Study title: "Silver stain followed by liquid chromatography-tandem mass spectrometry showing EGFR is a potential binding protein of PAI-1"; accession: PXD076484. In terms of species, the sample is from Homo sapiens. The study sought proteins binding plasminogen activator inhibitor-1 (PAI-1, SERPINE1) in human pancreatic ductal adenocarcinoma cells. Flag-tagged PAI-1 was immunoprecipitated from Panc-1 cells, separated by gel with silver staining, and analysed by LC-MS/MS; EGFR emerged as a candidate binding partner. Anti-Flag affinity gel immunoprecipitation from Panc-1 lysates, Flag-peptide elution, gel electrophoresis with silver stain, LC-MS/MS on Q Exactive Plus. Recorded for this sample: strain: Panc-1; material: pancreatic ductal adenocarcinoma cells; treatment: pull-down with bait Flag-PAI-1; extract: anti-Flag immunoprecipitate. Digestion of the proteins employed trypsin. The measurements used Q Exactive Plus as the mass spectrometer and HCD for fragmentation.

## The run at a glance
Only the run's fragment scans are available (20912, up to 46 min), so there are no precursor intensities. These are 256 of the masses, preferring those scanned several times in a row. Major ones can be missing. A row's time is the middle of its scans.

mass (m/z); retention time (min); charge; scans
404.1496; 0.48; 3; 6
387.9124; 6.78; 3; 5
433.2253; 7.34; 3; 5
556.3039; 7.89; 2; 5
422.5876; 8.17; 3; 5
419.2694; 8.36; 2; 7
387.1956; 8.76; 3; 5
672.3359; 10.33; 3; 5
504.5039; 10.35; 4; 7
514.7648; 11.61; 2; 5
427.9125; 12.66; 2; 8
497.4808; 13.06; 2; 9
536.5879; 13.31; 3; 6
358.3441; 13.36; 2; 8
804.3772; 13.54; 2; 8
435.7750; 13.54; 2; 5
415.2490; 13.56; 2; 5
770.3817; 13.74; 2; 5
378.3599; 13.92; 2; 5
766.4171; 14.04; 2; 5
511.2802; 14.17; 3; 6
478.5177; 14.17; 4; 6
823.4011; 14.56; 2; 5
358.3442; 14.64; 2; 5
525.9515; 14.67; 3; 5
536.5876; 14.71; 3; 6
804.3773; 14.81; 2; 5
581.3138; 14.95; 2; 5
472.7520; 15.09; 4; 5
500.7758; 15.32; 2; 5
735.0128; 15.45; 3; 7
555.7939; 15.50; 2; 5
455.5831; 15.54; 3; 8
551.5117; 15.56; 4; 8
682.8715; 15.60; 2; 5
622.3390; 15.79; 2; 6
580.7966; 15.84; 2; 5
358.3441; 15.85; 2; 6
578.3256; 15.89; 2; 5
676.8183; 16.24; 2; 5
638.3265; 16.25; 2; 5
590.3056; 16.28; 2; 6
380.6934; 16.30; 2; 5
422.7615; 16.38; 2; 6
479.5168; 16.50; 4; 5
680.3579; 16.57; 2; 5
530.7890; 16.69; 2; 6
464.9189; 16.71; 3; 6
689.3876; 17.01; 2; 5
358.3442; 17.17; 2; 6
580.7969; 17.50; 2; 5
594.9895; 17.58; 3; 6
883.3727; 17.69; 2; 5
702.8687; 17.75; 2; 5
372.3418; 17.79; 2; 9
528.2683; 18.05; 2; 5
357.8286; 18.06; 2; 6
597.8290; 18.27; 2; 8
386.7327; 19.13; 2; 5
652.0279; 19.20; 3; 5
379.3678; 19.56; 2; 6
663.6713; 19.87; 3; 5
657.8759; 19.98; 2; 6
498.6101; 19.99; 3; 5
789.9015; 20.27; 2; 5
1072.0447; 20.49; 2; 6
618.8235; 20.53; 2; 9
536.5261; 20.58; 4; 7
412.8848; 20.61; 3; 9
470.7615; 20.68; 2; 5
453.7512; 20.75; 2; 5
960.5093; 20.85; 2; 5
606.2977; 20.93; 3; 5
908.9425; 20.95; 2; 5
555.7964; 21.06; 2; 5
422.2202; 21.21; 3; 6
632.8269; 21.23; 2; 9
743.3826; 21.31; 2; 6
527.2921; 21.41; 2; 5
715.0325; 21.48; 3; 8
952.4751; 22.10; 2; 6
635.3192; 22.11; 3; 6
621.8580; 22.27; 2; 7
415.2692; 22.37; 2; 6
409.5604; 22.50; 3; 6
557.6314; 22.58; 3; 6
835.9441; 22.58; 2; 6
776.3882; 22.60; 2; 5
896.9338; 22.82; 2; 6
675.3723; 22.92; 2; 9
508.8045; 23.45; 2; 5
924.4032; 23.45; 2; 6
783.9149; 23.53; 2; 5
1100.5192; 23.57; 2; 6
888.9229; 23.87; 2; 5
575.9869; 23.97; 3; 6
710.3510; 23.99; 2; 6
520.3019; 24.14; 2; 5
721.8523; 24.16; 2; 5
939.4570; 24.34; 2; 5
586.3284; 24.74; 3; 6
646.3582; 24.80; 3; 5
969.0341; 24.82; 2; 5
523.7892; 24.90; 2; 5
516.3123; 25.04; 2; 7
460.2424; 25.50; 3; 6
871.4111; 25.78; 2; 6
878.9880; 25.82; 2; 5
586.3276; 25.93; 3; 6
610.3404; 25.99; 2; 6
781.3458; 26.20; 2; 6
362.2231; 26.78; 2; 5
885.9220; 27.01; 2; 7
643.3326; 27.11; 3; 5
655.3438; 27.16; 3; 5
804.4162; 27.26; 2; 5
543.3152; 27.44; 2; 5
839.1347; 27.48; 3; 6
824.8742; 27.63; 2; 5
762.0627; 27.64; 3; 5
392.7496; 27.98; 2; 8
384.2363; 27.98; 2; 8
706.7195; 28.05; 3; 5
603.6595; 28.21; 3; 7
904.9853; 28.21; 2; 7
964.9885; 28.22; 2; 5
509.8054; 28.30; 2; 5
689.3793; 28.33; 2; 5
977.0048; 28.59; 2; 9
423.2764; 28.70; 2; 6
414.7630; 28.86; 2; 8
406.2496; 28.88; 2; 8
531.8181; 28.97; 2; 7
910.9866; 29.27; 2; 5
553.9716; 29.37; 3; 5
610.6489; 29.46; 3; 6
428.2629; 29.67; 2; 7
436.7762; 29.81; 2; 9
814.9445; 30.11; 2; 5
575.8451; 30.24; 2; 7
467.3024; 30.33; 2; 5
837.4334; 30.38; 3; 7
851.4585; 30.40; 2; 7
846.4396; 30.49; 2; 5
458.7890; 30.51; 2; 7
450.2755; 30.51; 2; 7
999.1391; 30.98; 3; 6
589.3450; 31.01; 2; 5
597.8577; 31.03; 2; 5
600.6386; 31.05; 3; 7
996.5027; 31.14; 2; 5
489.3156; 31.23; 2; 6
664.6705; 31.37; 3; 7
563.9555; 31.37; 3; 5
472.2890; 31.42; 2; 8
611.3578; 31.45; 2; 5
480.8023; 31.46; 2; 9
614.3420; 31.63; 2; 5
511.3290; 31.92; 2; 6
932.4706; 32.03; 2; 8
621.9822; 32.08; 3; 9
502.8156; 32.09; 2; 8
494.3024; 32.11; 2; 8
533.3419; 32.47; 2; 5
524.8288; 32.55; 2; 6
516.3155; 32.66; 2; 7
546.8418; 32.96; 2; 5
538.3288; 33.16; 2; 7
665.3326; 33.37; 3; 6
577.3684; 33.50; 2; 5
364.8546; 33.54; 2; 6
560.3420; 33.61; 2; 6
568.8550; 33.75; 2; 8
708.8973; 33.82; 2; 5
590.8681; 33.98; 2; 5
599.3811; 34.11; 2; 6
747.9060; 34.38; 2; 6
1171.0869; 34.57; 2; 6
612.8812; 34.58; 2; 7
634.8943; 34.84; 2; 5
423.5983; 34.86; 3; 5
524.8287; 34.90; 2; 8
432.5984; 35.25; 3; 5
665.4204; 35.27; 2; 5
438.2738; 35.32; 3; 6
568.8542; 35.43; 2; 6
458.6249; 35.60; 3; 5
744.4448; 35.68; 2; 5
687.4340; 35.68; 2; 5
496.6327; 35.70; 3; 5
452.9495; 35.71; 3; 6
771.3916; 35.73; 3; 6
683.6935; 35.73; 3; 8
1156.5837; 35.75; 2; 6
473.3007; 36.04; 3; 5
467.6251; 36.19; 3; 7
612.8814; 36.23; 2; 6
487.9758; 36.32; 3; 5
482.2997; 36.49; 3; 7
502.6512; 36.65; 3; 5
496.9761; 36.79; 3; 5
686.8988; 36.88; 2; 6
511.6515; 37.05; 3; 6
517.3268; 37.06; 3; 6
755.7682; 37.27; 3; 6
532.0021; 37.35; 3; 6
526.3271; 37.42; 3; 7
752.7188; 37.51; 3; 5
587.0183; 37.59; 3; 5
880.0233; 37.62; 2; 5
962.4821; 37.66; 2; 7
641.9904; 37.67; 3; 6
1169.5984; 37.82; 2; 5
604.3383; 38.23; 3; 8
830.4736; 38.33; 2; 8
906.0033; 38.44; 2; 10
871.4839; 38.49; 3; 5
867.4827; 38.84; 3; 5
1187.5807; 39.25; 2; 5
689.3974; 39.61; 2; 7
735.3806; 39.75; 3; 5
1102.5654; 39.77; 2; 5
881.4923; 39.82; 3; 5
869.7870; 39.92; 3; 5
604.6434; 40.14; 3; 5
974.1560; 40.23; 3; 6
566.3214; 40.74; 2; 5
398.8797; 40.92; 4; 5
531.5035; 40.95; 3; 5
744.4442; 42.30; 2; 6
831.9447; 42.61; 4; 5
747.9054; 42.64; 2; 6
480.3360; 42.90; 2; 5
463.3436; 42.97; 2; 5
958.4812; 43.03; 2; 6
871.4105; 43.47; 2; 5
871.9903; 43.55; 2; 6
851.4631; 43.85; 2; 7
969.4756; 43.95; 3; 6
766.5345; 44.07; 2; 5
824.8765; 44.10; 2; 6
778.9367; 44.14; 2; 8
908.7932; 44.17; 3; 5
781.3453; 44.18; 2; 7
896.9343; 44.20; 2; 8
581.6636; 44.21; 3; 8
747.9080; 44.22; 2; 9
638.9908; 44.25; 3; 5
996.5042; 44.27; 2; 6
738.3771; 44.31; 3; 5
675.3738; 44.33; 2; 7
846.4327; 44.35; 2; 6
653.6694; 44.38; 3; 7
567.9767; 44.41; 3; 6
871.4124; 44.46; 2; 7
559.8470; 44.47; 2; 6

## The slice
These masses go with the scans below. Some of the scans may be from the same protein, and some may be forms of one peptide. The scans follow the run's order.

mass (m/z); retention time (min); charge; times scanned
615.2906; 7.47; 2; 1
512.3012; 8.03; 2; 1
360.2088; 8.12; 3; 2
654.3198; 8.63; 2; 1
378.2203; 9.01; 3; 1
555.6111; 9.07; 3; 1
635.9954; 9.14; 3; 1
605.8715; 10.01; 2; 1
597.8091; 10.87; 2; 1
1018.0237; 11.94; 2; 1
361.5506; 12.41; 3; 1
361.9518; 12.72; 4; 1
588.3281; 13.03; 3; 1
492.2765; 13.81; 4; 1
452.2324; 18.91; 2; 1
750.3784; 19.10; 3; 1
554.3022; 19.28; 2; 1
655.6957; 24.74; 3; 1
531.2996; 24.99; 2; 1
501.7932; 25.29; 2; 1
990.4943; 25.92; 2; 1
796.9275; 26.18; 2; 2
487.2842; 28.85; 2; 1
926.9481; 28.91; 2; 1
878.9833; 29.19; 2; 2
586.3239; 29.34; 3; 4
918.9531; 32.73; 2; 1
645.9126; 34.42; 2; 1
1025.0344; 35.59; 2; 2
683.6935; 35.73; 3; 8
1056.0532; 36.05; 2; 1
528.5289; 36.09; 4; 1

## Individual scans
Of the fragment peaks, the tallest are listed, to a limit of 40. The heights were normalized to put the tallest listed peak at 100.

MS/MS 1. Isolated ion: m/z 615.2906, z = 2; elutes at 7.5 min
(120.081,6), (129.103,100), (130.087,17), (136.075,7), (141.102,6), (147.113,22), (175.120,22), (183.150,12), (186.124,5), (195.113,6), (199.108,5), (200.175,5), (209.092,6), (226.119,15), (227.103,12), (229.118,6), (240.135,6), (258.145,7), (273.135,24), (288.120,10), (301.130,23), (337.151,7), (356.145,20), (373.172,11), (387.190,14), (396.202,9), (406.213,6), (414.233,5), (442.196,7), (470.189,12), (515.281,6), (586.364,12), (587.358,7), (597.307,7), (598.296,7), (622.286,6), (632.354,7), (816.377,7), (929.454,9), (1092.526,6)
Annotated peaks: 147.113 (y(1) +K) | 406.213 (y(3) +C(cam)V) | 622.286 (y(5) +TD) | 929.454 (y(8) +LGH) | 1092.526 (y(9) +Y) | 301.130 (b(2) +HY) | 129.103 (y(1)-H2O) | 130.087 (y(1)-NH3) | 396.202 (b(3)-H2O) | 273.135 (a(2)) | 136.075 (Y immonium)
Sequence: HYLGHTDC(cam)VK (confidence 0.99)
From: Echinoderm microtubule-associated protein-like 4 (EML4, Q9HC35)

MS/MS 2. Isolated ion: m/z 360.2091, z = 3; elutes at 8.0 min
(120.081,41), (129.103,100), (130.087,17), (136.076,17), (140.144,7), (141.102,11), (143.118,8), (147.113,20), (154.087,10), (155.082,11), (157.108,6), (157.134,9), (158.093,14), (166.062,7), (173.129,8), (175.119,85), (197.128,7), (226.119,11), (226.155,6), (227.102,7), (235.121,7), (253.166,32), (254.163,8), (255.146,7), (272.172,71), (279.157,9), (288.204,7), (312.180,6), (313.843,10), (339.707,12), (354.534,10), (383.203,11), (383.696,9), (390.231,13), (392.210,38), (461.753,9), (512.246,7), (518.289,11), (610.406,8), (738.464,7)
Annotated peaks: 175.119 (y(1) +R) | 272.172 (y(2) +P) | 392.210 (y(6)(2+)) | 313.843 (y(7)(3+) +R) | 339.707 (b(5)(2+)) | 157.108 (y(1)-H2O) | 158.093 (y(1)-NH3) | 254.163 (y(2)-H2O) | 255.146 (y(2)-NH3) | 383.203 (y(3)-H2O) | 383.696 (y(6)-NH3(2+)) | 354.534 (prec-NH3(3+)) | 512.246 (internal-PERE)
Sequence: (+26)-LRPEREPR (confidence 0.85)
From: Transcription intermediary factor 1-beta (TRIM28, Q13263)

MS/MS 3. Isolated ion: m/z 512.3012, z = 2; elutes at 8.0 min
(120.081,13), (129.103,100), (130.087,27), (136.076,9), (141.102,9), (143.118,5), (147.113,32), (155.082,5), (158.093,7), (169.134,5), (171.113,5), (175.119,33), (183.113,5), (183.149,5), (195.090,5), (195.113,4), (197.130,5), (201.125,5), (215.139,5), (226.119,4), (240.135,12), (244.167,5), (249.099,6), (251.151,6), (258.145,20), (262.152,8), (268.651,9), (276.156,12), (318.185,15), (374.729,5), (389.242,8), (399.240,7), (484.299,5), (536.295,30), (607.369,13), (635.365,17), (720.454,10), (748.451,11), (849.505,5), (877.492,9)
Annotated peaks: 147.113 (y(1) +K) | 276.156 (y(2) +E) | 389.242 (y(3) +L) | 399.240 (b(3) +RLE) | 536.295 (b(4) +H) | 268.651 (b(4)(2+)) | 635.365 (b(5) +V) | 318.185 (b(5)(2+)) | 748.451 (b(6) +L) | 374.729 (b(6)(2+)) | 877.492 (b(7) +E) | 129.103 (y(1)-H2O) | 130.087 (y(1)-NH3) | 258.145 (y(2)-H2O) | 607.369 (a(5)) | 720.454 (a(6))
Sequence: RLEHVLEK (confidence 0.99)
From: Ras and Rab interactor 1 (RIN1, Q13671)

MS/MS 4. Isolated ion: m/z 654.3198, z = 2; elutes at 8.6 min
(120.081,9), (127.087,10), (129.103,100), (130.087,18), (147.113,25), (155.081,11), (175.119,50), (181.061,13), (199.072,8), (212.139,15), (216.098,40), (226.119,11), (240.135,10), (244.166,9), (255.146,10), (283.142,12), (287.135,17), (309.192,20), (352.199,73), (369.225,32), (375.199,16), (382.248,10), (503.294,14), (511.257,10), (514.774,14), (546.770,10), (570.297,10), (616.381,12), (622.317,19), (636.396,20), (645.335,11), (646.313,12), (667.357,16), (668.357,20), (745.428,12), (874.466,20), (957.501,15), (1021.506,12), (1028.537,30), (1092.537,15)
Annotated peaks: 175.119 (y(1) +R) | 375.199 (y(3) +AE) | 503.294 (y(4) +K) | 616.381 (y(5) +L) | 745.428 (y(6) +E) | 874.466 (y(7) +E) | 1021.506 (y(8) +M(ox)) | 511.257 (y(8)(2+)) | 1092.537 (y(9) +A) | 546.770 (y(9)(2+)) | 216.098 (b(2) +SQ) | 287.135 (b(3) +A) | 957.501 (y(8)-CH4SO) | 1028.537 (y(9)-CH4SO) | 514.774 (y(9)-CH4SO(2+)) | 199.072 (b(2)-NH3) | 622.317 (prec-CH4SO(2+))
Sequence: SQAM(ox)EELKAER (confidence 0.99)
From: RNA polymerase-associated protein RTF1 homolog (RTF1, Q92541)

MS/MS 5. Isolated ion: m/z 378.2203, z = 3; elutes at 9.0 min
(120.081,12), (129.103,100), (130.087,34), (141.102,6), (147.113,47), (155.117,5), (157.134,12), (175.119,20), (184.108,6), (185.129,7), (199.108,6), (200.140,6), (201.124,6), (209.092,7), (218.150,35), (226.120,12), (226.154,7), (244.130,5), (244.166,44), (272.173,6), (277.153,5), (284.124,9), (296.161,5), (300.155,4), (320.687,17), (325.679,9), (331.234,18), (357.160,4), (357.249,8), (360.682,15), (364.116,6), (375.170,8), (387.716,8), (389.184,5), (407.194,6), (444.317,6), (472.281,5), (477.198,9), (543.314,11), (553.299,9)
Annotated peaks: 147.113 (y(1) +K) | 218.150 (y(2) +A) | 331.234 (y(3) +I) | 444.317 (y(4) +I) | 244.130 (b(2) +DK) | 375.170 (b(3) +M) | 129.103 (y(1)-H2O) | 130.087 (y(1)-NH3) | 200.140 (y(2)-H2O) | 201.124 (y(2)-NH3) | 226.120 (b(2)-H2O) | 357.160 (b(3)-H2O) | 300.155 (internal-DAI)
Sequence: DKMKDAIIAK (confidence 0.99)
From: Programmed cell death 6-interacting protein (PDCD6IP, Q8WUM4)

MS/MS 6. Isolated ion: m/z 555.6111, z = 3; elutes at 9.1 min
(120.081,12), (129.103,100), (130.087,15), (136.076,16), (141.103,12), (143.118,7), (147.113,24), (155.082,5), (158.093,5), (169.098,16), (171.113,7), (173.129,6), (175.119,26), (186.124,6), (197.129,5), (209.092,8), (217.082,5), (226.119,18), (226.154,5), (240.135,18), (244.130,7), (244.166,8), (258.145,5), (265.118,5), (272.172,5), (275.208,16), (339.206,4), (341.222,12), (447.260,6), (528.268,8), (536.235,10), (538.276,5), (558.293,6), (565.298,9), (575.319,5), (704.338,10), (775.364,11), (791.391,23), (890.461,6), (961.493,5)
Annotated peaks: 147.113 (y(1) +K) | 275.208 (y(2) +K) | 447.260 (y(4) +GD) | 575.319 (y(5) +Q) | 791.391 (y(7) +SE) | 890.461 (y(8) +V) | 961.493 (y(9) +A) | 565.298 (y(11)(2+) +PA) | 244.130 (b(2) +DK) | 536.235 (b(4) +YE) | 775.364 (b(7) +PAA) | 129.103 (y(1)-H2O) | 130.087 (y(1)-NH3) | 558.293 (y(5)-NH3) | 226.119 (b(2)-H2O) | 240.135 (internal-PAA) | 258.145 (internal-AVS) | 339.206 (internal-PAAV) | 136.076 (Y immonium)
Sequence: DKYEPAAVSEQGDKK (confidence 0.99)
From: Sodium/potassium-transporting ATPase subunit alpha-1 (ATP1A1, P05023)

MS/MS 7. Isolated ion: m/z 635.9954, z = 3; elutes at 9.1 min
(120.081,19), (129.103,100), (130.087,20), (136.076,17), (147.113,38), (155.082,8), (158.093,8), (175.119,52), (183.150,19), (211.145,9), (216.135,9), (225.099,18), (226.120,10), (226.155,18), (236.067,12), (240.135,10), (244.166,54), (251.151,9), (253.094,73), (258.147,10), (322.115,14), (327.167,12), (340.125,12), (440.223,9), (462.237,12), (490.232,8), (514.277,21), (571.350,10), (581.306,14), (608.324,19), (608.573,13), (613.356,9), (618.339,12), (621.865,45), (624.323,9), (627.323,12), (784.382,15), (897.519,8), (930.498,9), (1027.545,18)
Annotated peaks: 147.113 (y(1) +K) | 244.166 (y(2) +P) | 930.498 (y(8)) | 1027.545 (y(9) +P) | 514.277 (y(9)(2+)) | 253.094 (b(2) +DH) | 340.125 (b(3) +S) | 440.223 (b(8)(2+)) | 129.103 (y(1)-H2O) | 130.087 (y(1)-NH3) | 226.155 (y(2)-H2O) | 322.115 (b(3)-H2O) | 225.099 (a(2))
Sequence: DHSKPISNPSDNKELPK (confidence 0.90)
From: Trans-Golgi network integral membrane protein 2 (TGOLN2, O43493)

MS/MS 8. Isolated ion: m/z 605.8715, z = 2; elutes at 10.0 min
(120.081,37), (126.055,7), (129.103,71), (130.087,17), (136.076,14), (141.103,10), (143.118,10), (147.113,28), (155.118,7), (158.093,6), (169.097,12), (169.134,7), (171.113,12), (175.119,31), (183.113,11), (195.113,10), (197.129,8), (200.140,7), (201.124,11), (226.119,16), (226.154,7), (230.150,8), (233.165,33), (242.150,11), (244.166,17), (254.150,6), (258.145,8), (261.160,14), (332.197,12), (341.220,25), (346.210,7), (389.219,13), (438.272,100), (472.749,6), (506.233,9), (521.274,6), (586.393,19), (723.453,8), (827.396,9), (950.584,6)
Annotated peaks: 147.113 (y(1) +K) | 586.393 (y(5)) | 723.453 (y(6) +H) | 950.584 (y(8) +QV) | 261.160 (b(2) +FI) | 389.219 (b(3) +Q) | 129.103 (y(1)-H2O) | 130.087 (y(1)-NH3) | 233.165 (a(2)) | 341.220 (internal-IQV) | 120.081 (F immonium)
Sequence: FIQVHPITKK (confidence 0.99)
From: RNA-binding protein 12 (RBM12, Q9NTZ6)

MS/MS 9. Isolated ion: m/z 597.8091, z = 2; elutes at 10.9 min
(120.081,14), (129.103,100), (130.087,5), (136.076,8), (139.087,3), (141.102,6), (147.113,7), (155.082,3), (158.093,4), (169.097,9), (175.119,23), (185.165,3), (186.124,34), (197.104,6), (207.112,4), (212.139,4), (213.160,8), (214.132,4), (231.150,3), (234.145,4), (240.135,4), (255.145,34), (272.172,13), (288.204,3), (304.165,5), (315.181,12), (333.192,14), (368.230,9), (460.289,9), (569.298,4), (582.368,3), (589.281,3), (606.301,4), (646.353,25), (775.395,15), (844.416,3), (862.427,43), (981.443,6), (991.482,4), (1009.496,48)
Annotated peaks: 175.119 (y(1) +R) | 288.204 (y(2) +L) | 460.289 (y(4) +AT) | 646.353 (y(6) +GE) | 775.395 (y(7) +E) | 862.427 (y(8) +S) | 1009.496 (y(9) +F) | 569.298 (y(10)(2+) +K) | 186.124 (b(2) +GK) | 333.192 (b(3) +F) | 158.093 (y(1)-NH3) | 844.416 (y(8)-H2O) | 991.482 (y(9)-H2O) | 169.097 (b(2)-NH3) | 315.181 (b(3)-H2O) | 120.081 (F immonium)
Sequence: GKFSEGEATLR (confidence 0.99)
From: Glutamine--tRNA ligase (QARS1, P47897)

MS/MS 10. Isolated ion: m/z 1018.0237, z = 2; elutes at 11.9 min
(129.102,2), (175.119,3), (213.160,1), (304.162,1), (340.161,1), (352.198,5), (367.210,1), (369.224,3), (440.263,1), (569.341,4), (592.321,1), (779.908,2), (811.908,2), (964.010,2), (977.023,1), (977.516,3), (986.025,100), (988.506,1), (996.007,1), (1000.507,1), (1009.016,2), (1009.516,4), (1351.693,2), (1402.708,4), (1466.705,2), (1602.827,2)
Annotated peaks: 175.119 (y(1) +R) | 369.224 (y(3) +PP) | 440.263 (y(4) +A) | 1466.705 (y(15)) | 811.908 (y(16)(2+) +R) | 213.160 (b(2) +IV) | 569.341 (b(5) +AER) | 1351.693 (b(14)) | 352.198 (y(3)-NH3) | 1402.708 (y(15)-CH4SO) | 779.908 (y(16)-CH4SO(2+)) | 1602.827 (b(17)-CH4SO) | 986.025 (prec-CH4SO(2+)) | 1009.016 (prec-H2O(2+)) | 1009.516 (prec-NH3(2+))
Sequence: IVAERPGTNSTGPAPM(ox)APPR (confidence 0.90)
From: Transcription intermediary factor 1-beta (TRIM28, Q13263)

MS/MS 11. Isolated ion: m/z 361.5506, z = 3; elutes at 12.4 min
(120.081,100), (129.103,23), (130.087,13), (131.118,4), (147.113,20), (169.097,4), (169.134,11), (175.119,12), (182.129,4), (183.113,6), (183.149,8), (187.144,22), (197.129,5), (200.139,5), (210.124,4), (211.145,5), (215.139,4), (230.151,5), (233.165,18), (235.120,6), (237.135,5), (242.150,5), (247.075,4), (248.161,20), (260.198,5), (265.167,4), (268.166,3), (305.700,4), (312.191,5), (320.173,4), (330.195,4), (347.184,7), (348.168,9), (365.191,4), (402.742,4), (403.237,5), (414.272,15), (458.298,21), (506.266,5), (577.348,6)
Annotated peaks: 147.113 (y(1) +K) | 248.161 (y(2) +T) | 458.298 (y(4) +PI) | 129.103 (y(1)-H2O) | 130.087 (y(1)-NH3) | 230.151 (y(2)-H2O) | 577.348 (y(5)-H2O) | 402.742 (y(7)-H2O(2+)) | 403.237 (y(7)-NH3(2+)) | 233.165 (a(2)) | 183.149 (internal-PI-CO) | 187.144 (internal-IT-CO) | 197.129 (internal-IT-H2O) | 211.145 (internal-PI) | 215.139 (internal-IT) | 235.120 (internal-HP) | 237.135 (internal-VH) | 242.150 (internal-IQ) | 312.191 (internal-PIT) | 365.191 (internal-QVH) | 120.081 (F immonium)
Sequence: FIQVHPITK (confidence 0.90)
From: RNA-binding protein 12 (RBM12, Q9NTZ6)

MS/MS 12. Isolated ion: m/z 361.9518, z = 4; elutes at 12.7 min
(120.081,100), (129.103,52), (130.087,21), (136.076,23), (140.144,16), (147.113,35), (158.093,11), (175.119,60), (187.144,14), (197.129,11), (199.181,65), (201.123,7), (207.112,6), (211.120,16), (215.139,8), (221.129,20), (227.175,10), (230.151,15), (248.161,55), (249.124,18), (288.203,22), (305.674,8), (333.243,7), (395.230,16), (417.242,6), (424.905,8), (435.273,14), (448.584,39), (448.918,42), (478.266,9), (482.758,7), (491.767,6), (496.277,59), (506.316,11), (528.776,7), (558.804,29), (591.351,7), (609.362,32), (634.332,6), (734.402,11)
Annotated peaks: 175.119 (y(1) +R) | 288.203 (y(2) +L) | 435.273 (y(3) +F) | 734.402 (y(6) +PMA) | 558.804 (y(9)(2+) +PER) | 424.905 (y(10)(3+) +R) | 448.584 (y(11)(3+) +A) | 158.093 (y(1)-NH3) | 120.081 (F immonium) | 448.918 (y(11)(3+) 13C)
Sequence: TARPERPMAFLR (confidence 0.99)
From: cAMP-dependent protein kinase type I-alpha regulatory subunit (PRKAR1A, P10644)

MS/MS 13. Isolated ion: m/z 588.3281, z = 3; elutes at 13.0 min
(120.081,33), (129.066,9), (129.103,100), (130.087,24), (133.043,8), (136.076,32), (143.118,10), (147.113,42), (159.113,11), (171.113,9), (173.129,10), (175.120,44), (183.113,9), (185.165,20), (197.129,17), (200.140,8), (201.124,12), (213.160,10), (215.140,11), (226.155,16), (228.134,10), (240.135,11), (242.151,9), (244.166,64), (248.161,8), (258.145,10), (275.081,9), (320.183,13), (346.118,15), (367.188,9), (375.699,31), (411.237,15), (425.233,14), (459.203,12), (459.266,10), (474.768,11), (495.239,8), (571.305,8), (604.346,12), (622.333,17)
Annotated peaks: 147.113 (y(1) +K) | 244.166 (y(2) +P) | 622.333 (b(5)) | 375.699 (b(6)(2+) +Q) | 425.233 (b(7)(2+) +V) | 474.768 (b(8)(2+) +V) | 129.103 (y(1)-H2O) | 130.087 (y(1)-NH3) | 226.155 (y(2)-H2O) | 367.188 (b(6)-NH3(2+)) | 346.118 (internal-NC(cam)A) | 459.203 (internal-INC(cam)A) | 133.043 (C(cam) immonium)
Sequence: KIQDHQVVINC(cam)AIPK (confidence 0.90)
From: Protein enabled homolog (ENAH, Q8N8S7)

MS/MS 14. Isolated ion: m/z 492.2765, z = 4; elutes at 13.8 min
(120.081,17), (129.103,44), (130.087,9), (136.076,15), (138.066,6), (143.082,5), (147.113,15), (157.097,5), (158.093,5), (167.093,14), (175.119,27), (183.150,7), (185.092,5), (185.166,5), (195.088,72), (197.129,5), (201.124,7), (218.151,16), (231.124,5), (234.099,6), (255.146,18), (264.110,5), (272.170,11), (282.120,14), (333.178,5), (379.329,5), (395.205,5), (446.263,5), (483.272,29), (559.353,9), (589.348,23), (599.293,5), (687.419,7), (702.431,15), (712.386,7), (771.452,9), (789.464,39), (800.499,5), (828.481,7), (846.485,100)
Annotated peaks: none
Sequence: none found
Some peaks fit a peptide that may have been co-isolated: HGSLGFLPR [z=2] - 175.119 (y(1)) | 195.088 (b(2)) | 272.170 (y(2)) | 282.120 (b(3)) | 395.205 (b(4)) | 589.348 (y(5)) | 599.293 (b(6)) | 702.431 (y(6)) | 789.464 (y(7)) | 846.485 (y(8))

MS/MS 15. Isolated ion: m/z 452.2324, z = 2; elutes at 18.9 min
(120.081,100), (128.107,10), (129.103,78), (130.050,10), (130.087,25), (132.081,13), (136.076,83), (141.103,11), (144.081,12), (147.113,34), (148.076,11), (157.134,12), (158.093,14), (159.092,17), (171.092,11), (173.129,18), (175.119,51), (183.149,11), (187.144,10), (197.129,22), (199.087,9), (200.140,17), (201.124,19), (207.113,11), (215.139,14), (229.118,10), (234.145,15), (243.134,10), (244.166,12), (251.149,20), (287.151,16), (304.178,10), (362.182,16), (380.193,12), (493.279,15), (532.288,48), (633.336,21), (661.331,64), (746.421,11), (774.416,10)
Annotated peaks: 175.119 (y(1) +R) | 532.288 (y(4) +KDN) | 661.331 (y(5) +E) | 774.416 (y(6) +L) | 243.134 (b(2) +EL) | 158.093 (y(1)-NH3) | 215.139 (a(2))
Sequence: ELEKDNR (confidence 0.55); EIDNEKR (confidence 0.15)
Different peptides fit this precursor.

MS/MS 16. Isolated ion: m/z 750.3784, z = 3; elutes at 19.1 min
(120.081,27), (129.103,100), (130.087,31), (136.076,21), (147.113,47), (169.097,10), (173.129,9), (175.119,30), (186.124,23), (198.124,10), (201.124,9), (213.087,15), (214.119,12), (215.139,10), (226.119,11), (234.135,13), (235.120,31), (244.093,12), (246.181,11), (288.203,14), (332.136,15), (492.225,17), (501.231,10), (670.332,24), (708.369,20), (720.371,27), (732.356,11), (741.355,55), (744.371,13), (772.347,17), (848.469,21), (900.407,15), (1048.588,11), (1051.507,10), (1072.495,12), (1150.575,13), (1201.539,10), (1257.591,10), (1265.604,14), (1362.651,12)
Annotated peaks: 147.113 (y(1) +K) | 246.181 (y(2) +V) | 720.371 (y(6)) | 848.469 (y(7) +K) | 1048.588 (y(9) +SI) | 772.347 (b(6)) | 900.407 (b(7) +Q) | 501.231 (b(8)(2+) +T) | 1072.495 (b(9) +A) | 1201.539 (b(10) +E) | 129.103 (y(1)-H2O) | 130.087 (y(1)-NH3) | 492.225 (b(8)-H2O(2+)) | 215.139 (a(2)) | 744.371 (prec-H2O(3+))
Sequence: ELRDEEQTAESIKNQMTVK (confidence 0.99)
From: DNA replication licensing factor MCM6 (MCM6, Q14566)

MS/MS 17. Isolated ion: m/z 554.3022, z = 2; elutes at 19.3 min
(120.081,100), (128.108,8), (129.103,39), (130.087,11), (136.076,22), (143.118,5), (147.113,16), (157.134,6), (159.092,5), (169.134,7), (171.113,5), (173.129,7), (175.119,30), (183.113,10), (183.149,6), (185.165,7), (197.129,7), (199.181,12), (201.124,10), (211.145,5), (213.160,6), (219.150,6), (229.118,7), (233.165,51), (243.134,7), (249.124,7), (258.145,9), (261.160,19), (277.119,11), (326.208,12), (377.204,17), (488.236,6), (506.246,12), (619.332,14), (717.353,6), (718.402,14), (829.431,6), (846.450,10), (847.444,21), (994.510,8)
Annotated peaks: 147.113 (y(1) +K) | 377.204 (y(3) +TE) | 506.246 (y(4) +E) | 619.332 (y(5) +I) | 718.402 (y(6) +V) | 847.444 (y(7) +E) | 994.510 (y(8) +F) | 261.160 (b(2) +LF) | 129.103 (y(1)-H2O) | 130.087 (y(1)-NH3) | 258.145 (y(2)-H2O) | 488.236 (y(4)-H2O) | 829.431 (y(7)-H2O) | 233.165 (a(2)) | 185.165 (internal-VI-CO) | 201.124 (internal-EV-CO) | 213.160 (internal-VI) | 229.118 (internal-EV) | 243.134 (internal-IE) | 249.124 (internal-FE-CO) | 277.119 (internal-FE) | 120.081 (F immonium)
Sequence: LFEVIETEK (confidence 0.99)
From: MAP/microtubule affinity-regulating kinase 3 (MARK3, P27448) (or a close relative)

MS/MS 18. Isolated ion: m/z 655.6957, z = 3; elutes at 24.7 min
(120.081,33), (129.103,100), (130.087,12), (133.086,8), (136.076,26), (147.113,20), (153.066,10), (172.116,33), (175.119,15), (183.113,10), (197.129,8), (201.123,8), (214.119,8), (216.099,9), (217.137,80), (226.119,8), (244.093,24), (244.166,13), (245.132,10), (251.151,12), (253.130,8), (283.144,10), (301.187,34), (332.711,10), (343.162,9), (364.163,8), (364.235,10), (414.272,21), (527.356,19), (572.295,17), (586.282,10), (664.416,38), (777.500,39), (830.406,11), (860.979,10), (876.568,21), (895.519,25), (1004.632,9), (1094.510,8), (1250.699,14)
Annotated peaks: 147.113 (y(1) +K) | 244.166 (y(2) +P) | 301.187 (y(3) +G) | 414.272 (y(4) +L) | 527.356 (y(5) +L) | 664.416 (y(6) +H) | 332.711 (y(6)(2+)) | 777.500 (y(7) +L) | 876.568 (y(8) +V) | 1004.632 (y(9) +Q) | 1250.699 (y(11) +DM) | 860.979 (y(15)(2+)) | 245.132 (b(2) +MI) | 830.406 (b(7)) | 129.103 (y(1)-H2O) | 130.087 (y(1)-NH3) | 586.282 (b(10)-NH3(2+)) | 217.137 (a(2)) | 216.099 (internal-NE-CO) | 244.093 (internal-NE) | 251.151 (internal-LH) | 343.162 (internal-NEV) | 364.235 (internal-LHL)
Sequence: MIKNEVDMQVLHLLGPK (confidence 0.99)
From: Glutamine--tRNA ligase (QARS1, P47897)

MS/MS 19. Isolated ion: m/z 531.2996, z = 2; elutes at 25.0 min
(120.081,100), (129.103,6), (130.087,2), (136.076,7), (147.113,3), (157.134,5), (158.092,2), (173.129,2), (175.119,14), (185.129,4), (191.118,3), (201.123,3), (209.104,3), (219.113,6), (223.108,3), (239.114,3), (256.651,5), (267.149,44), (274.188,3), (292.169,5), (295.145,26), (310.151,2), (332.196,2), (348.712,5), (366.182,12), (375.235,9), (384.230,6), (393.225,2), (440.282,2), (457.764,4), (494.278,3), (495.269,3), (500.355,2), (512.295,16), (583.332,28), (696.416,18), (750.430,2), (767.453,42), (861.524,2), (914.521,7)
Annotated peaks: 175.119 (y(1) +R) | 767.453 (y(6)) | 384.230 (y(6)(2+)) | 914.521 (y(7) +F) | 457.764 (y(7)(2+)) | 295.145 (b(2) +FF) | 158.092 (y(1)-NH3) | 750.430 (y(6)-NH3) | 267.149 (a(2)) | 120.081 (F immonium)
Sequence: FFKVLHDR (confidence 0.85)
From: Inositol 1,4,5-trisphosphate-gated calcium channel ITPR3 (ITPR3, Q14573)

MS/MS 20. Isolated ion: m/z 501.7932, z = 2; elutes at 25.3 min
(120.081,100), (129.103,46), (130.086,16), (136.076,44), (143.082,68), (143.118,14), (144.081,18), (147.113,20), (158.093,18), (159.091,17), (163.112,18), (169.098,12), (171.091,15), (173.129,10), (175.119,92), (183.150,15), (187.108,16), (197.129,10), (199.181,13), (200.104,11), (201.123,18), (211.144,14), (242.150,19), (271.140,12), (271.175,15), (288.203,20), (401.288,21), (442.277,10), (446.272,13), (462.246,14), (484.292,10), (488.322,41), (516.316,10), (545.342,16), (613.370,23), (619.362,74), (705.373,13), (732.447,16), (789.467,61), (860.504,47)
Annotated peaks: none
Sequence: unknown

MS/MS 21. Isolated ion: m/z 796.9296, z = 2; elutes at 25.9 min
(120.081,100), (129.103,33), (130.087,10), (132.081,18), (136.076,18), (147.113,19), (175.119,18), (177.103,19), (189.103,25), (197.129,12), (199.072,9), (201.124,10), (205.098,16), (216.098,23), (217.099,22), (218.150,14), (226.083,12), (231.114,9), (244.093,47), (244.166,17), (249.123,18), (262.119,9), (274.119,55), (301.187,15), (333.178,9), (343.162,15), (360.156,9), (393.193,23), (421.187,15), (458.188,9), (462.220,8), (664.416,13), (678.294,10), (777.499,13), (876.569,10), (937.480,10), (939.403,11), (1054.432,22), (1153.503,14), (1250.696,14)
Relative to scan 18, the neutral mass is about 372.22 Da lighter. Recurring here: scan 18's y(1), y(2), y(3), y(6), y(7), y(8) and y(11). Shifted by that mass: scan 18's b(7) to 458.188 (b(4) here).
Annotated peaks: 147.113 (y(1) +K) | 244.166 (y(2) +P) | 301.187 (y(3) +G) | 664.416 (y(6) +HLL) | 777.499 (y(7) +L) | 876.569 (y(8) +V) | 1250.696 (y(11) +DMQ) | 244.093 (b(2) +NE) | 343.162 (b(3) +V) | 458.188 (b(4) +D) | 129.103 (y(1)-H2O) | 130.087 (y(1)-NH3) | 226.083 (b(2)-H2O) | 216.098 (a(2))
Sequence: NEVDMQVLHLLGPK (confidence 0.99)
From: Glutamine--tRNA ligase (QARS1, P47897)

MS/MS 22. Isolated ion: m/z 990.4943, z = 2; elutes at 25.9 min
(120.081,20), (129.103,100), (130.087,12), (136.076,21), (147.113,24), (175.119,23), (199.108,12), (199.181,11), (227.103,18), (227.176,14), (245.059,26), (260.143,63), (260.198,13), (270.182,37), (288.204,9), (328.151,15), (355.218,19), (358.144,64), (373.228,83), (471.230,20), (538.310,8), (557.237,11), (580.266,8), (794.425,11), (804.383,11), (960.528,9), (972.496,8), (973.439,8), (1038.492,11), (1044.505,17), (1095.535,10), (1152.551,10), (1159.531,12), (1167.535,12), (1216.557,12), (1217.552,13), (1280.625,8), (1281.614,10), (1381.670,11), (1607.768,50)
Annotated peaks: 147.113 (y(1) +K) | 260.198 (y(2) +L) | 538.310 (y(4) +FM) | 794.425 (y(6) +QQ) | 1038.492 (y(8) +ED) | 1167.535 (y(9) +E) | 1280.625 (y(10) +L) | 1381.670 (y(11) +T) | 1607.768 (y(13) +PE) | 804.383 (y(13)(2+)) | 260.143 (b(2) +MK) | 373.228 (b(3) +I) | 129.103 (y(1)-H2O) | 130.087 (y(1)-NH3) | 355.218 (b(3)-H2O) | 199.108 (internal-PE-CO) | 227.103 (internal-PE) | 328.151 (internal-PET) | 120.081 (F immonium)
Sequence: MKIPETLEEDQQFMLK (confidence 0.99)
From: Translocation protein SEC63 homolog (SEC63, Q9UGP8)

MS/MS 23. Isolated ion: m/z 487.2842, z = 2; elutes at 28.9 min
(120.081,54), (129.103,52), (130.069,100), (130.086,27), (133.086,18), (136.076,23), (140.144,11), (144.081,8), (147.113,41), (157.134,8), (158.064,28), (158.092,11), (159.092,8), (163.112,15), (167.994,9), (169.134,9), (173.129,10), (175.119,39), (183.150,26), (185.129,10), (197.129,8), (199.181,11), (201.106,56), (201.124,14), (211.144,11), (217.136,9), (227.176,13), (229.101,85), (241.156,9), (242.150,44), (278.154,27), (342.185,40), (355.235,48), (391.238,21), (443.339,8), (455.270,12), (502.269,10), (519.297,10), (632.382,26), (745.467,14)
Annotated peaks: 147.113 (y(1) +K) | 278.154 (y(2) +M) | 391.238 (y(3) +I) | 519.297 (y(4) +Q) | 632.382 (y(5) +L) | 745.467 (y(6) +I) | 158.064 (b(1) +(+26)-M) | 229.101 (b(2) +A) | 342.185 (b(3) +I) | 455.270 (b(4) +L) | 129.103 (y(1)-H2O) | 130.086 (y(1)-NH3) | 502.269 (y(4)-NH3) | 130.069 (a(1)) | 201.106 (a(2)) | 157.134 (internal-AI-CO) | 185.129 (internal-AI) | 199.181 (internal-IL-CO) | 227.176 (internal-IL) | 242.150 (internal-LQ) | 355.235 (internal-ILQ)
Sequence: (+26)-MAILQIMK (confidence 0.90)
From: Transcription intermediary factor 1-beta (TRIM28, Q13263)

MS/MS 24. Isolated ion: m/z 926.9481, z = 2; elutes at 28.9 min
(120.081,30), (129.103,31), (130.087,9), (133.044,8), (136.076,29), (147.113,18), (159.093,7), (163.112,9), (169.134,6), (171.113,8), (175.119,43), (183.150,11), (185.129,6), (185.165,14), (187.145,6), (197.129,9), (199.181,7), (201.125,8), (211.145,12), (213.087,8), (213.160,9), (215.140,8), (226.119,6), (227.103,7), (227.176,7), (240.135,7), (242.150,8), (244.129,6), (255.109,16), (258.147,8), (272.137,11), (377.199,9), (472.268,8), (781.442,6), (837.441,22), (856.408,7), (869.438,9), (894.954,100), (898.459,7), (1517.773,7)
Annotated peaks: 175.119 (y(1) +R) | 377.199 (y(3) +AM) | 869.438 (y(14)(2+)) | 272.137 (b(2) +DR) | 1517.773 (y(13)-CH4SO) | 837.441 (y(14)-CH4SO(2+)) | 255.109 (b(2)-NH3) | 894.954 (prec-CH4SO(2+)) | 120.081 (F immonium)
Sequence: DRPM(ox)EESLLLFEAMR (confidence 0.85)
From: Glutamine--tRNA ligase (QARS1, P47897)

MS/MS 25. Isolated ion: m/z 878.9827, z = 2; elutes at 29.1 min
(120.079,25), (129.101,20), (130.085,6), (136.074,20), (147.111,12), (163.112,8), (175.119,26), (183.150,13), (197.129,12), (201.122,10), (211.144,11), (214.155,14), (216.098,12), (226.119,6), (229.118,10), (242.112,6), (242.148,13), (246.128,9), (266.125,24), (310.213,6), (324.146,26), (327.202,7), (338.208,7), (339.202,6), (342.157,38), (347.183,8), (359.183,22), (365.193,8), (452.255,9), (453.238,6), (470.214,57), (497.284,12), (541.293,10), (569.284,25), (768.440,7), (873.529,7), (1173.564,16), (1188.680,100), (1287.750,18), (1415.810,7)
Annotated peaks: 175.119 (y(1) +R) | 873.529 (y(7)) | 1188.680 (y(10) +PFA) | 1287.750 (y(11) +V) | 1415.810 (y(12) +Q) | 342.157 (b(3) +GFH) | 470.214 (b(4) +Q) | 569.284 (b(5) +V) | 324.146 (b(3)-H2O) | 541.293 (a(5)) | 183.150 (internal-PI-CO) | 197.129 (internal-VP) | 211.144 (internal-PI) | 266.125 (internal-HQ) | 310.213 (internal-PIV) | 365.193 (internal-HQV) | 120.079 (F immonium)
Sequence: GFHQVPFAPIVFIER (confidence 0.90)
From: Glutamine--tRNA ligase (QARS1, P47897)

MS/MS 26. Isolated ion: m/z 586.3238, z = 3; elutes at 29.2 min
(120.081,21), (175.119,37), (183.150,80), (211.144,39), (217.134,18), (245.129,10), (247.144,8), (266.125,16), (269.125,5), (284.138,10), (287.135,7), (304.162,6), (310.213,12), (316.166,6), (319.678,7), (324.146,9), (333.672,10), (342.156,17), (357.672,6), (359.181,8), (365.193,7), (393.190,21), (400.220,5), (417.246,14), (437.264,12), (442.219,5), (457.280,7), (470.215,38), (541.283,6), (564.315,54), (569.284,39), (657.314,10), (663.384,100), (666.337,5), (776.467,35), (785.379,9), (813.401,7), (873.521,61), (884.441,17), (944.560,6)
The same neutral mass as scan 25, at another charge and at about the same time. Shared peaks include scan 25's b(3), b(4), b(5), y(1) and y(7).
Annotated peaks: 175.119 (y(1) +R) | 304.162 (y(2) +E) | 417.246 (y(3) +I) | 564.315 (y(4) +F) | 663.384 (y(5) +V) | 776.467 (y(6) +I) | 873.521 (y(7) +P) | 437.264 (y(7)(2+)) | 944.560 (y(8) +A) | 342.156 (b(3) +GFH) | 470.215 (b(4) +Q) | 569.284 (b(5) +V) | 666.337 (b(6) +P) | 333.672 (b(6)(2+)) | 813.401 (b(7) +F) | 884.441 (b(8) +A) | 287.135 (y(2)-NH3) | 400.220 (y(3)-NH3) | 324.146 (b(3)-H2O) | 442.219 (a(4)) | 183.150 (internal-PI-CO) | 211.144 (internal-PI) | 217.134 (internal-PF-CO) | 245.129 (internal-PF) | 247.144 (internal-VF) | 266.125 (internal-HQ) | 310.213 (internal-PIV) | 316.166 (internal-PFA) | 365.193 (internal-HQV) | 457.280 (internal-PIVF) | 120.081 (F immonium)
Sequence: GFHQVPFAPIVFIER (confidence 0.99)
From: Glutamine--tRNA ligase (QARS1, P47897)

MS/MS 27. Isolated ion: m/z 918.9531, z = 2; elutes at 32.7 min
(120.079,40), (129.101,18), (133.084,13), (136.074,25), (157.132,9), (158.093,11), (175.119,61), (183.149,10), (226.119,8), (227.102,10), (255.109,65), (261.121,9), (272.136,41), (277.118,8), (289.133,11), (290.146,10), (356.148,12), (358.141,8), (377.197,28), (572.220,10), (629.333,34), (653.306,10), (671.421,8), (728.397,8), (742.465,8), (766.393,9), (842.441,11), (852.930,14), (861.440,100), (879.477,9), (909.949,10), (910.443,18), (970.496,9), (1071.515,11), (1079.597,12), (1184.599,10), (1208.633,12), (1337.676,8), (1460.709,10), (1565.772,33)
Relative to scan 24, the neutral mass is about 15.99 Da lighter. Shared peaks include that scan's b(2), y(1) and y(3). Moved by the same mass, divided by the ion's charge: scan 24's y(14)(2+) to 861.440.
Annotated peaks: 175.119 (y(1) +R) | 377.197 (y(3) +AM) | 653.306 (y(5) +FE) | 766.393 (y(6) +L) | 879.477 (y(7) +L) | 1079.597 (y(9) +SL) | 1208.633 (y(10) +E) | 1337.676 (y(11) +E) | 1565.772 (y(13) +PM) | 861.440 (y(14)(2+) +R) | 272.136 (b(2) +DR) | 1071.515 (b(9)) | 1184.599 (b(10) +L) | 1460.709 (b(12) +FE) | 158.093 (y(1)-NH3) | 289.133 (y(2)-NH3) | 852.930 (y(14)-NH3(2+)) | 255.109 (b(2)-NH3) | 909.949 (prec-H2O(2+)) | 910.443 (prec-NH3(2+)) | 277.118 (internal-FE) | 358.141 (internal-PME) | 120.079 (F immonium)
Sequence: DRPMEESLLLFEAMR (confidence 0.99)
From: Glutamine--tRNA ligase (QARS1, P47897)

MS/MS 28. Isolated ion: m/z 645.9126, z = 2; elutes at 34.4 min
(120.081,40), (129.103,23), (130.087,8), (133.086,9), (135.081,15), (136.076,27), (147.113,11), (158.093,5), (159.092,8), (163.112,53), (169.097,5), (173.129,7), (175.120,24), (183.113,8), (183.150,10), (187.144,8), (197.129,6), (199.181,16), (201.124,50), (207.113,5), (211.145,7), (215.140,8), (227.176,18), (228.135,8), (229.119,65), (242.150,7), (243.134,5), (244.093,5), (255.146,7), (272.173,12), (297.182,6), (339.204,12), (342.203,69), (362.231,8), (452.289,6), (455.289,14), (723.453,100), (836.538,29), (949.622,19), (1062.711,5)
Annotated peaks: 175.120 (y(1) +R) | 272.173 (y(2) +P) | 723.453 (y(6)) | 362.231 (y(6)(2+)) | 836.538 (y(7) +L) | 949.622 (y(8) +L) | 1062.711 (y(9) +L) | 229.119 (b(2) +DI) | 342.203 (b(3) +L) | 455.289 (b(4) +L) | 158.093 (y(1)-NH3) | 255.146 (y(2)-NH3) | 201.124 (a(2)) | 183.150 (internal-LP-CO) | 199.181 (internal-IL-CO) | 211.145 (internal-LP) | 227.176 (internal-IL) | 242.150 (internal-LQ) | 339.204 (internal-PLQ) | 452.289 (internal-LPLQ)
Sequence: DILLLPLQLPR (confidence 0.99)
From: Ras and Rab interactor 1 (RIN1, Q13671)

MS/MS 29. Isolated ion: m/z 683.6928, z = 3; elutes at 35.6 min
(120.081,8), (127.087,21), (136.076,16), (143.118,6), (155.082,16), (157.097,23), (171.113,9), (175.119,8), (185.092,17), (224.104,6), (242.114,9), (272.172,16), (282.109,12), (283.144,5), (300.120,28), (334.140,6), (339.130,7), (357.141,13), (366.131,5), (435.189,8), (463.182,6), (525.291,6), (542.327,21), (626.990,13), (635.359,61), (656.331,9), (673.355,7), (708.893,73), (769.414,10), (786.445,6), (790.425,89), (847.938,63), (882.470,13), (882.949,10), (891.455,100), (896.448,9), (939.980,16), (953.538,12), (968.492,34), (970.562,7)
Annotated peaks: 175.119 (y(1) +R) | 272.172 (y(2) +P) | 673.355 (y(5) +MNR) | 786.445 (y(6) +L) | 970.562 (y(8) +AL) | 542.327 (y(9)(2+) +I) | 635.359 (y(11)(2+) +GE) | 708.893 (y(12)(2+) +F) | 790.425 (y(13)(2+) +Y) | 847.938 (y(14)(2+) +D) | 891.455 (y(15)(2+) +S) | 939.980 (y(16)(2+) +P) | 626.990 (y(16)(3+)) | 968.492 (y(17)(2+) +G) | 171.113 (b(2) +LG) | 525.291 (y(4)-NH3) | 656.331 (y(5)-NH3) | 769.414 (y(6)-NH3) | 953.538 (y(8)-NH3) | 882.949 (y(15)-NH3(2+)) | 143.118 (a(2)) | 127.087 (internal-GP-CO) | 155.082 (internal-GP) | 157.097 (internal-PS-CO) | 185.092 (internal-PS) | 224.104 (internal-GPS-H2O) | 242.114 (internal-GPS) | 282.109 (internal-PSD-H2O) | 300.120 (internal-PSD) | 334.140 (internal-FGE) | 357.141 (internal-GPSD) | 366.131 (internal-SDY) | 463.182 (internal-PSDY) | 120.081 (F immonium) | 136.076 (Y immonium)
Sequence: LGPSDYFGEIALLMNRPR (confidence 0.99)
From: cAMP-dependent protein kinase type I-alpha regulatory subunit (PRKAR1A, P10644)

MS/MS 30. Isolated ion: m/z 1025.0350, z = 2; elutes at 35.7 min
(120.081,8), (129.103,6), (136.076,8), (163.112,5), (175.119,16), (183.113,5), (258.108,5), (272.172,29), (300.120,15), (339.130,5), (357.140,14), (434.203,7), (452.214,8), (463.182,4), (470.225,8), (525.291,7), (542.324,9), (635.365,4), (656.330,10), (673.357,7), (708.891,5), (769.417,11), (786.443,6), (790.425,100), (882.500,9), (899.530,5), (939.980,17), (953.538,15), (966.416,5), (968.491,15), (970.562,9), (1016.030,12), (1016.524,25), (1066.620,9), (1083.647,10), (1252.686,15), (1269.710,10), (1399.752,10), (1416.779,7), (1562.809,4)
Same neutral mass as scan 29, in a different charge state and at about the same time. The peaks in common include scan 29's y(5), y(6), y(8), y(11)(2+), y(12)(2+), y(13)(2+), y(16)(2+) and y(17)(2+).
Annotated peaks: 175.119 (y(1) +R) | 272.172 (y(2) +P) | 673.357 (y(5) +MNR) | 786.443 (y(6) +L) | 899.530 (y(7) +L) | 970.562 (y(8) +A) | 1083.647 (y(9) +I) | 1269.710 (y(11) +GE) | 635.365 (y(11)(2+)) | 1416.779 (y(12) +F) | 708.891 (y(12)(2+)) | 790.425 (y(13)(2+) +Y) | 939.980 (y(16)(2+) +PSD) | 968.491 (y(17)(2+) +G) | 470.225 (b(5)) | 966.416 (b(9)) | 525.291 (y(4)-NH3) | 656.330 (y(5)-NH3) | 769.417 (y(6)-NH3) | 882.500 (y(7)-NH3) | 953.538 (y(8)-NH3) | 1066.620 (y(9)-NH3) | 1252.686 (y(11)-NH3) | 1399.752 (y(12)-NH3) | 1562.809 (y(13)-NH3) | 452.214 (b(5)-H2O) | 1016.030 (prec-H2O(2+)) | 1016.524 (prec-NH3(2+)) | 300.120 (internal-PSD) | 357.140 (internal-GPSD) | 463.182 (internal-PSDY) | 120.081 (F immonium) | 136.076 (Y immonium)
Sequence: LGPSDYFGEIALLMNRPR (confidence 0.99)
From: cAMP-dependent protein kinase type I-alpha regulatory subunit (PRKAR1A, P10644)

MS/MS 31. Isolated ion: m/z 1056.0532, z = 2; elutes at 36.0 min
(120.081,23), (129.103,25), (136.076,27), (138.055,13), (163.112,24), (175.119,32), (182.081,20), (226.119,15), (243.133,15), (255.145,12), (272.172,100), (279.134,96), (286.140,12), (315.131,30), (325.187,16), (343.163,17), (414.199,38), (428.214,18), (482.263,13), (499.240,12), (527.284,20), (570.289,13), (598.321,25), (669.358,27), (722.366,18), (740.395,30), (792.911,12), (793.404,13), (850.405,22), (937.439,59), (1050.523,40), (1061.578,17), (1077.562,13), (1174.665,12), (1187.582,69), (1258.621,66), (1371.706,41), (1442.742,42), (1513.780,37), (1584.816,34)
Annotated peaks: 175.119 (y(1) +R) | 272.172 (y(2) +P) | 850.405 (y(8)) | 937.439 (y(9) +S) | 1050.523 (y(10) +I) | 1187.582 (y(11) +H) | 1258.621 (y(12) +A) | 1371.706 (y(13) +L) | 1442.742 (y(14) +A) | 1513.780 (y(15) +A) | 1584.816 (y(16) +A) | 792.911 (y(16)(2+)) | 343.163 (b(4)) | 414.199 (b(5) +A) | 527.284 (b(6) +L) | 598.321 (b(7) +A) | 669.358 (b(8) +A) | 740.395 (b(9) +A) | 1061.578 (b(12) +LAH) | 1174.665 (b(13) +I) | 255.145 (y(2)-NH3) | 286.140 (internal-AVD) | 120.081 (F immonium)
Sequence: GAVDALAAALAHISGASSFEPR (confidence 0.99)
From: ATP-dependent RNA helicase DDX50 (DDX50, Q9BQ39)

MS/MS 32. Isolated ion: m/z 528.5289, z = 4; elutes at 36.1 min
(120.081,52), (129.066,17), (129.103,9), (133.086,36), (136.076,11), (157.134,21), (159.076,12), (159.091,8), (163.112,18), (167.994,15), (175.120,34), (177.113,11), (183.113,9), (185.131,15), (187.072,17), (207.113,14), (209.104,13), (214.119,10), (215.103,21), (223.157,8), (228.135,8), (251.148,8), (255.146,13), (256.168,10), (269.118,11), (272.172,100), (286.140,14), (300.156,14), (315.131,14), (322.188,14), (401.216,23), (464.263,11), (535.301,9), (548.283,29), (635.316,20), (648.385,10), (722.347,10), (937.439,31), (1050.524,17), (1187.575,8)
The same neutral mass as scan 31, in a different charge state and at about the same time. The peaks in common include that scan's y(1), y(2), y(9), y(10) and y(11).
Annotated peaks: 175.120 (y(1) +R) | 272.172 (y(2) +P) | 401.216 (y(3) +E) | 548.283 (y(4) +F) | 635.316 (y(5) +S) | 722.347 (y(6) +S) | 937.439 (y(9) +SGA) | 1050.524 (y(10) +I) | 1187.575 (y(11) +H) | 129.066 (b(2) +GA) | 228.135 (b(3) +V) | 255.146 (y(2)-NH3) | 157.134 (internal-AL-CO) | 159.076 (internal-AS) | 185.131 (internal-AL) | 187.072 (internal-DA) | 209.104 (internal-AH) | 214.119 (internal-AAA) | 215.103 (internal-VD) | 256.168 (internal-ALA) | 286.140 (internal-AVD) | 300.156 (internal-DAL) | 322.188 (internal-LAH) | 120.081 (F immonium)
Sequence: GAVDALAAALAHISGASSFEPR (confidence 0.99)
From: ATP-dependent RNA helicase DDX50 (DDX50, Q9BQ39)

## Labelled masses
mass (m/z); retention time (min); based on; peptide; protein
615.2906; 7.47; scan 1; HYLGHTDC(cam)VK; EML4
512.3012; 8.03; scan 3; RLEHVLEK; RIN1
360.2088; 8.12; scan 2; (+26)-LRPEREPR; TRIM28
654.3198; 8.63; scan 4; SQAM(ox)EELKAER; RTF1
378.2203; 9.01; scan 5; DKMKDAIIAK; PDCD6IP
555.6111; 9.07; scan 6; DKYEPAAVSEQGDKK; ATP1A1
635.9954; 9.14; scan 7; DHSKPISNPSDNKELPK; TGOLN2
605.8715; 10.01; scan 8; FIQVHPITKK; RBM12
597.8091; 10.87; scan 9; GKFSEGEATLR; QARS1
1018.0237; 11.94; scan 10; IVAERPGTNSTGPAPM(ox)APPR; TRIM28
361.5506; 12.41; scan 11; FIQVHPITK; RBM12
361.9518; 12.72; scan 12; TARPERPMAFLR; PRKAR1A
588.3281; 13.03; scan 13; KIQDHQVVINC(cam)AIPK; ENAH
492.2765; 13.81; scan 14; unassigned; -
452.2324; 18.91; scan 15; ELEKDNR (uncertain); -
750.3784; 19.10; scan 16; ELRDEEQTAESIKNQMTVK; MCM6
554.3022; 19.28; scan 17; LFEVIETEK; MARK3 (or a close relative)
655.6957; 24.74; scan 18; MIKNEVDMQVLHLLGPK; QARS1
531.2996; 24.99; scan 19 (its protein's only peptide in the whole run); FFKVLHDR; ITPR3 (rests on one peptide)
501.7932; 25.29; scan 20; unassigned; -
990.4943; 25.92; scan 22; MKIPETLEEDQQFMLK; SEC63
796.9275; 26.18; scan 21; NEVDMQVLHLLGPK; QARS1
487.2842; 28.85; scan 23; (+26)-MAILQIMK; TRIM28
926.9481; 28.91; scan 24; DRPM(ox)EESLLLFEAMR; QARS1
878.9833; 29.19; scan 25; GFHQVPFAPIVFIER; QARS1
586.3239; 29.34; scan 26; GFHQVPFAPIVFIER; QARS1
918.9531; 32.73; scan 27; DRPMEESLLLFEAMR; QARS1
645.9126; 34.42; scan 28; DILLLPLQLPR; RIN1
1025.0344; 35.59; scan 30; LGPSDYFGEIALLMNRPR; PRKAR1A
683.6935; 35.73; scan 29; LGPSDYFGEIALLMNRPR; PRKAR1A
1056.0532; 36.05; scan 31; GAVDALAAALAHISGASSFEPR; DDX50
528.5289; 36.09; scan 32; GAVDALAAALAHISGASSFEPR; DDX50

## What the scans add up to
- Scans 2, 10 and 23: 3 peptides of Transcription intermediary factor 1-beta (TRIM28, Q13263). These scans cover residues 72-79, 297-304 and 408-427 of its 835 residues.
- Scans 3 and 28: 2 peptides of Ras and Rab interactor 1 (RIN1, Q13671). These scans cover residues 153-163 and 427-434 of its 783 residues.
- Scans 8 and 11: 2 peptides of RNA-binding protein 12 (RBM12, Q9NTZ6). These scans cover residues 499-508 of its 932 residues.
- Scans 9, 18, 21, 24, 25, 26 and 27: 5 peptides of Glutamine--tRNA ligase (QARS1, P47897). These scans cover residues 164-180, 377-391, 393-403 and 602-616 of its 775 residues.
- Scans 12, 29 and 30: 2 peptides of cAMP-dependent protein kinase type I-alpha regulatory subunit (PRKAR1A, P10644). These scans cover residues 40-51 and 318-335 of its 381 residues.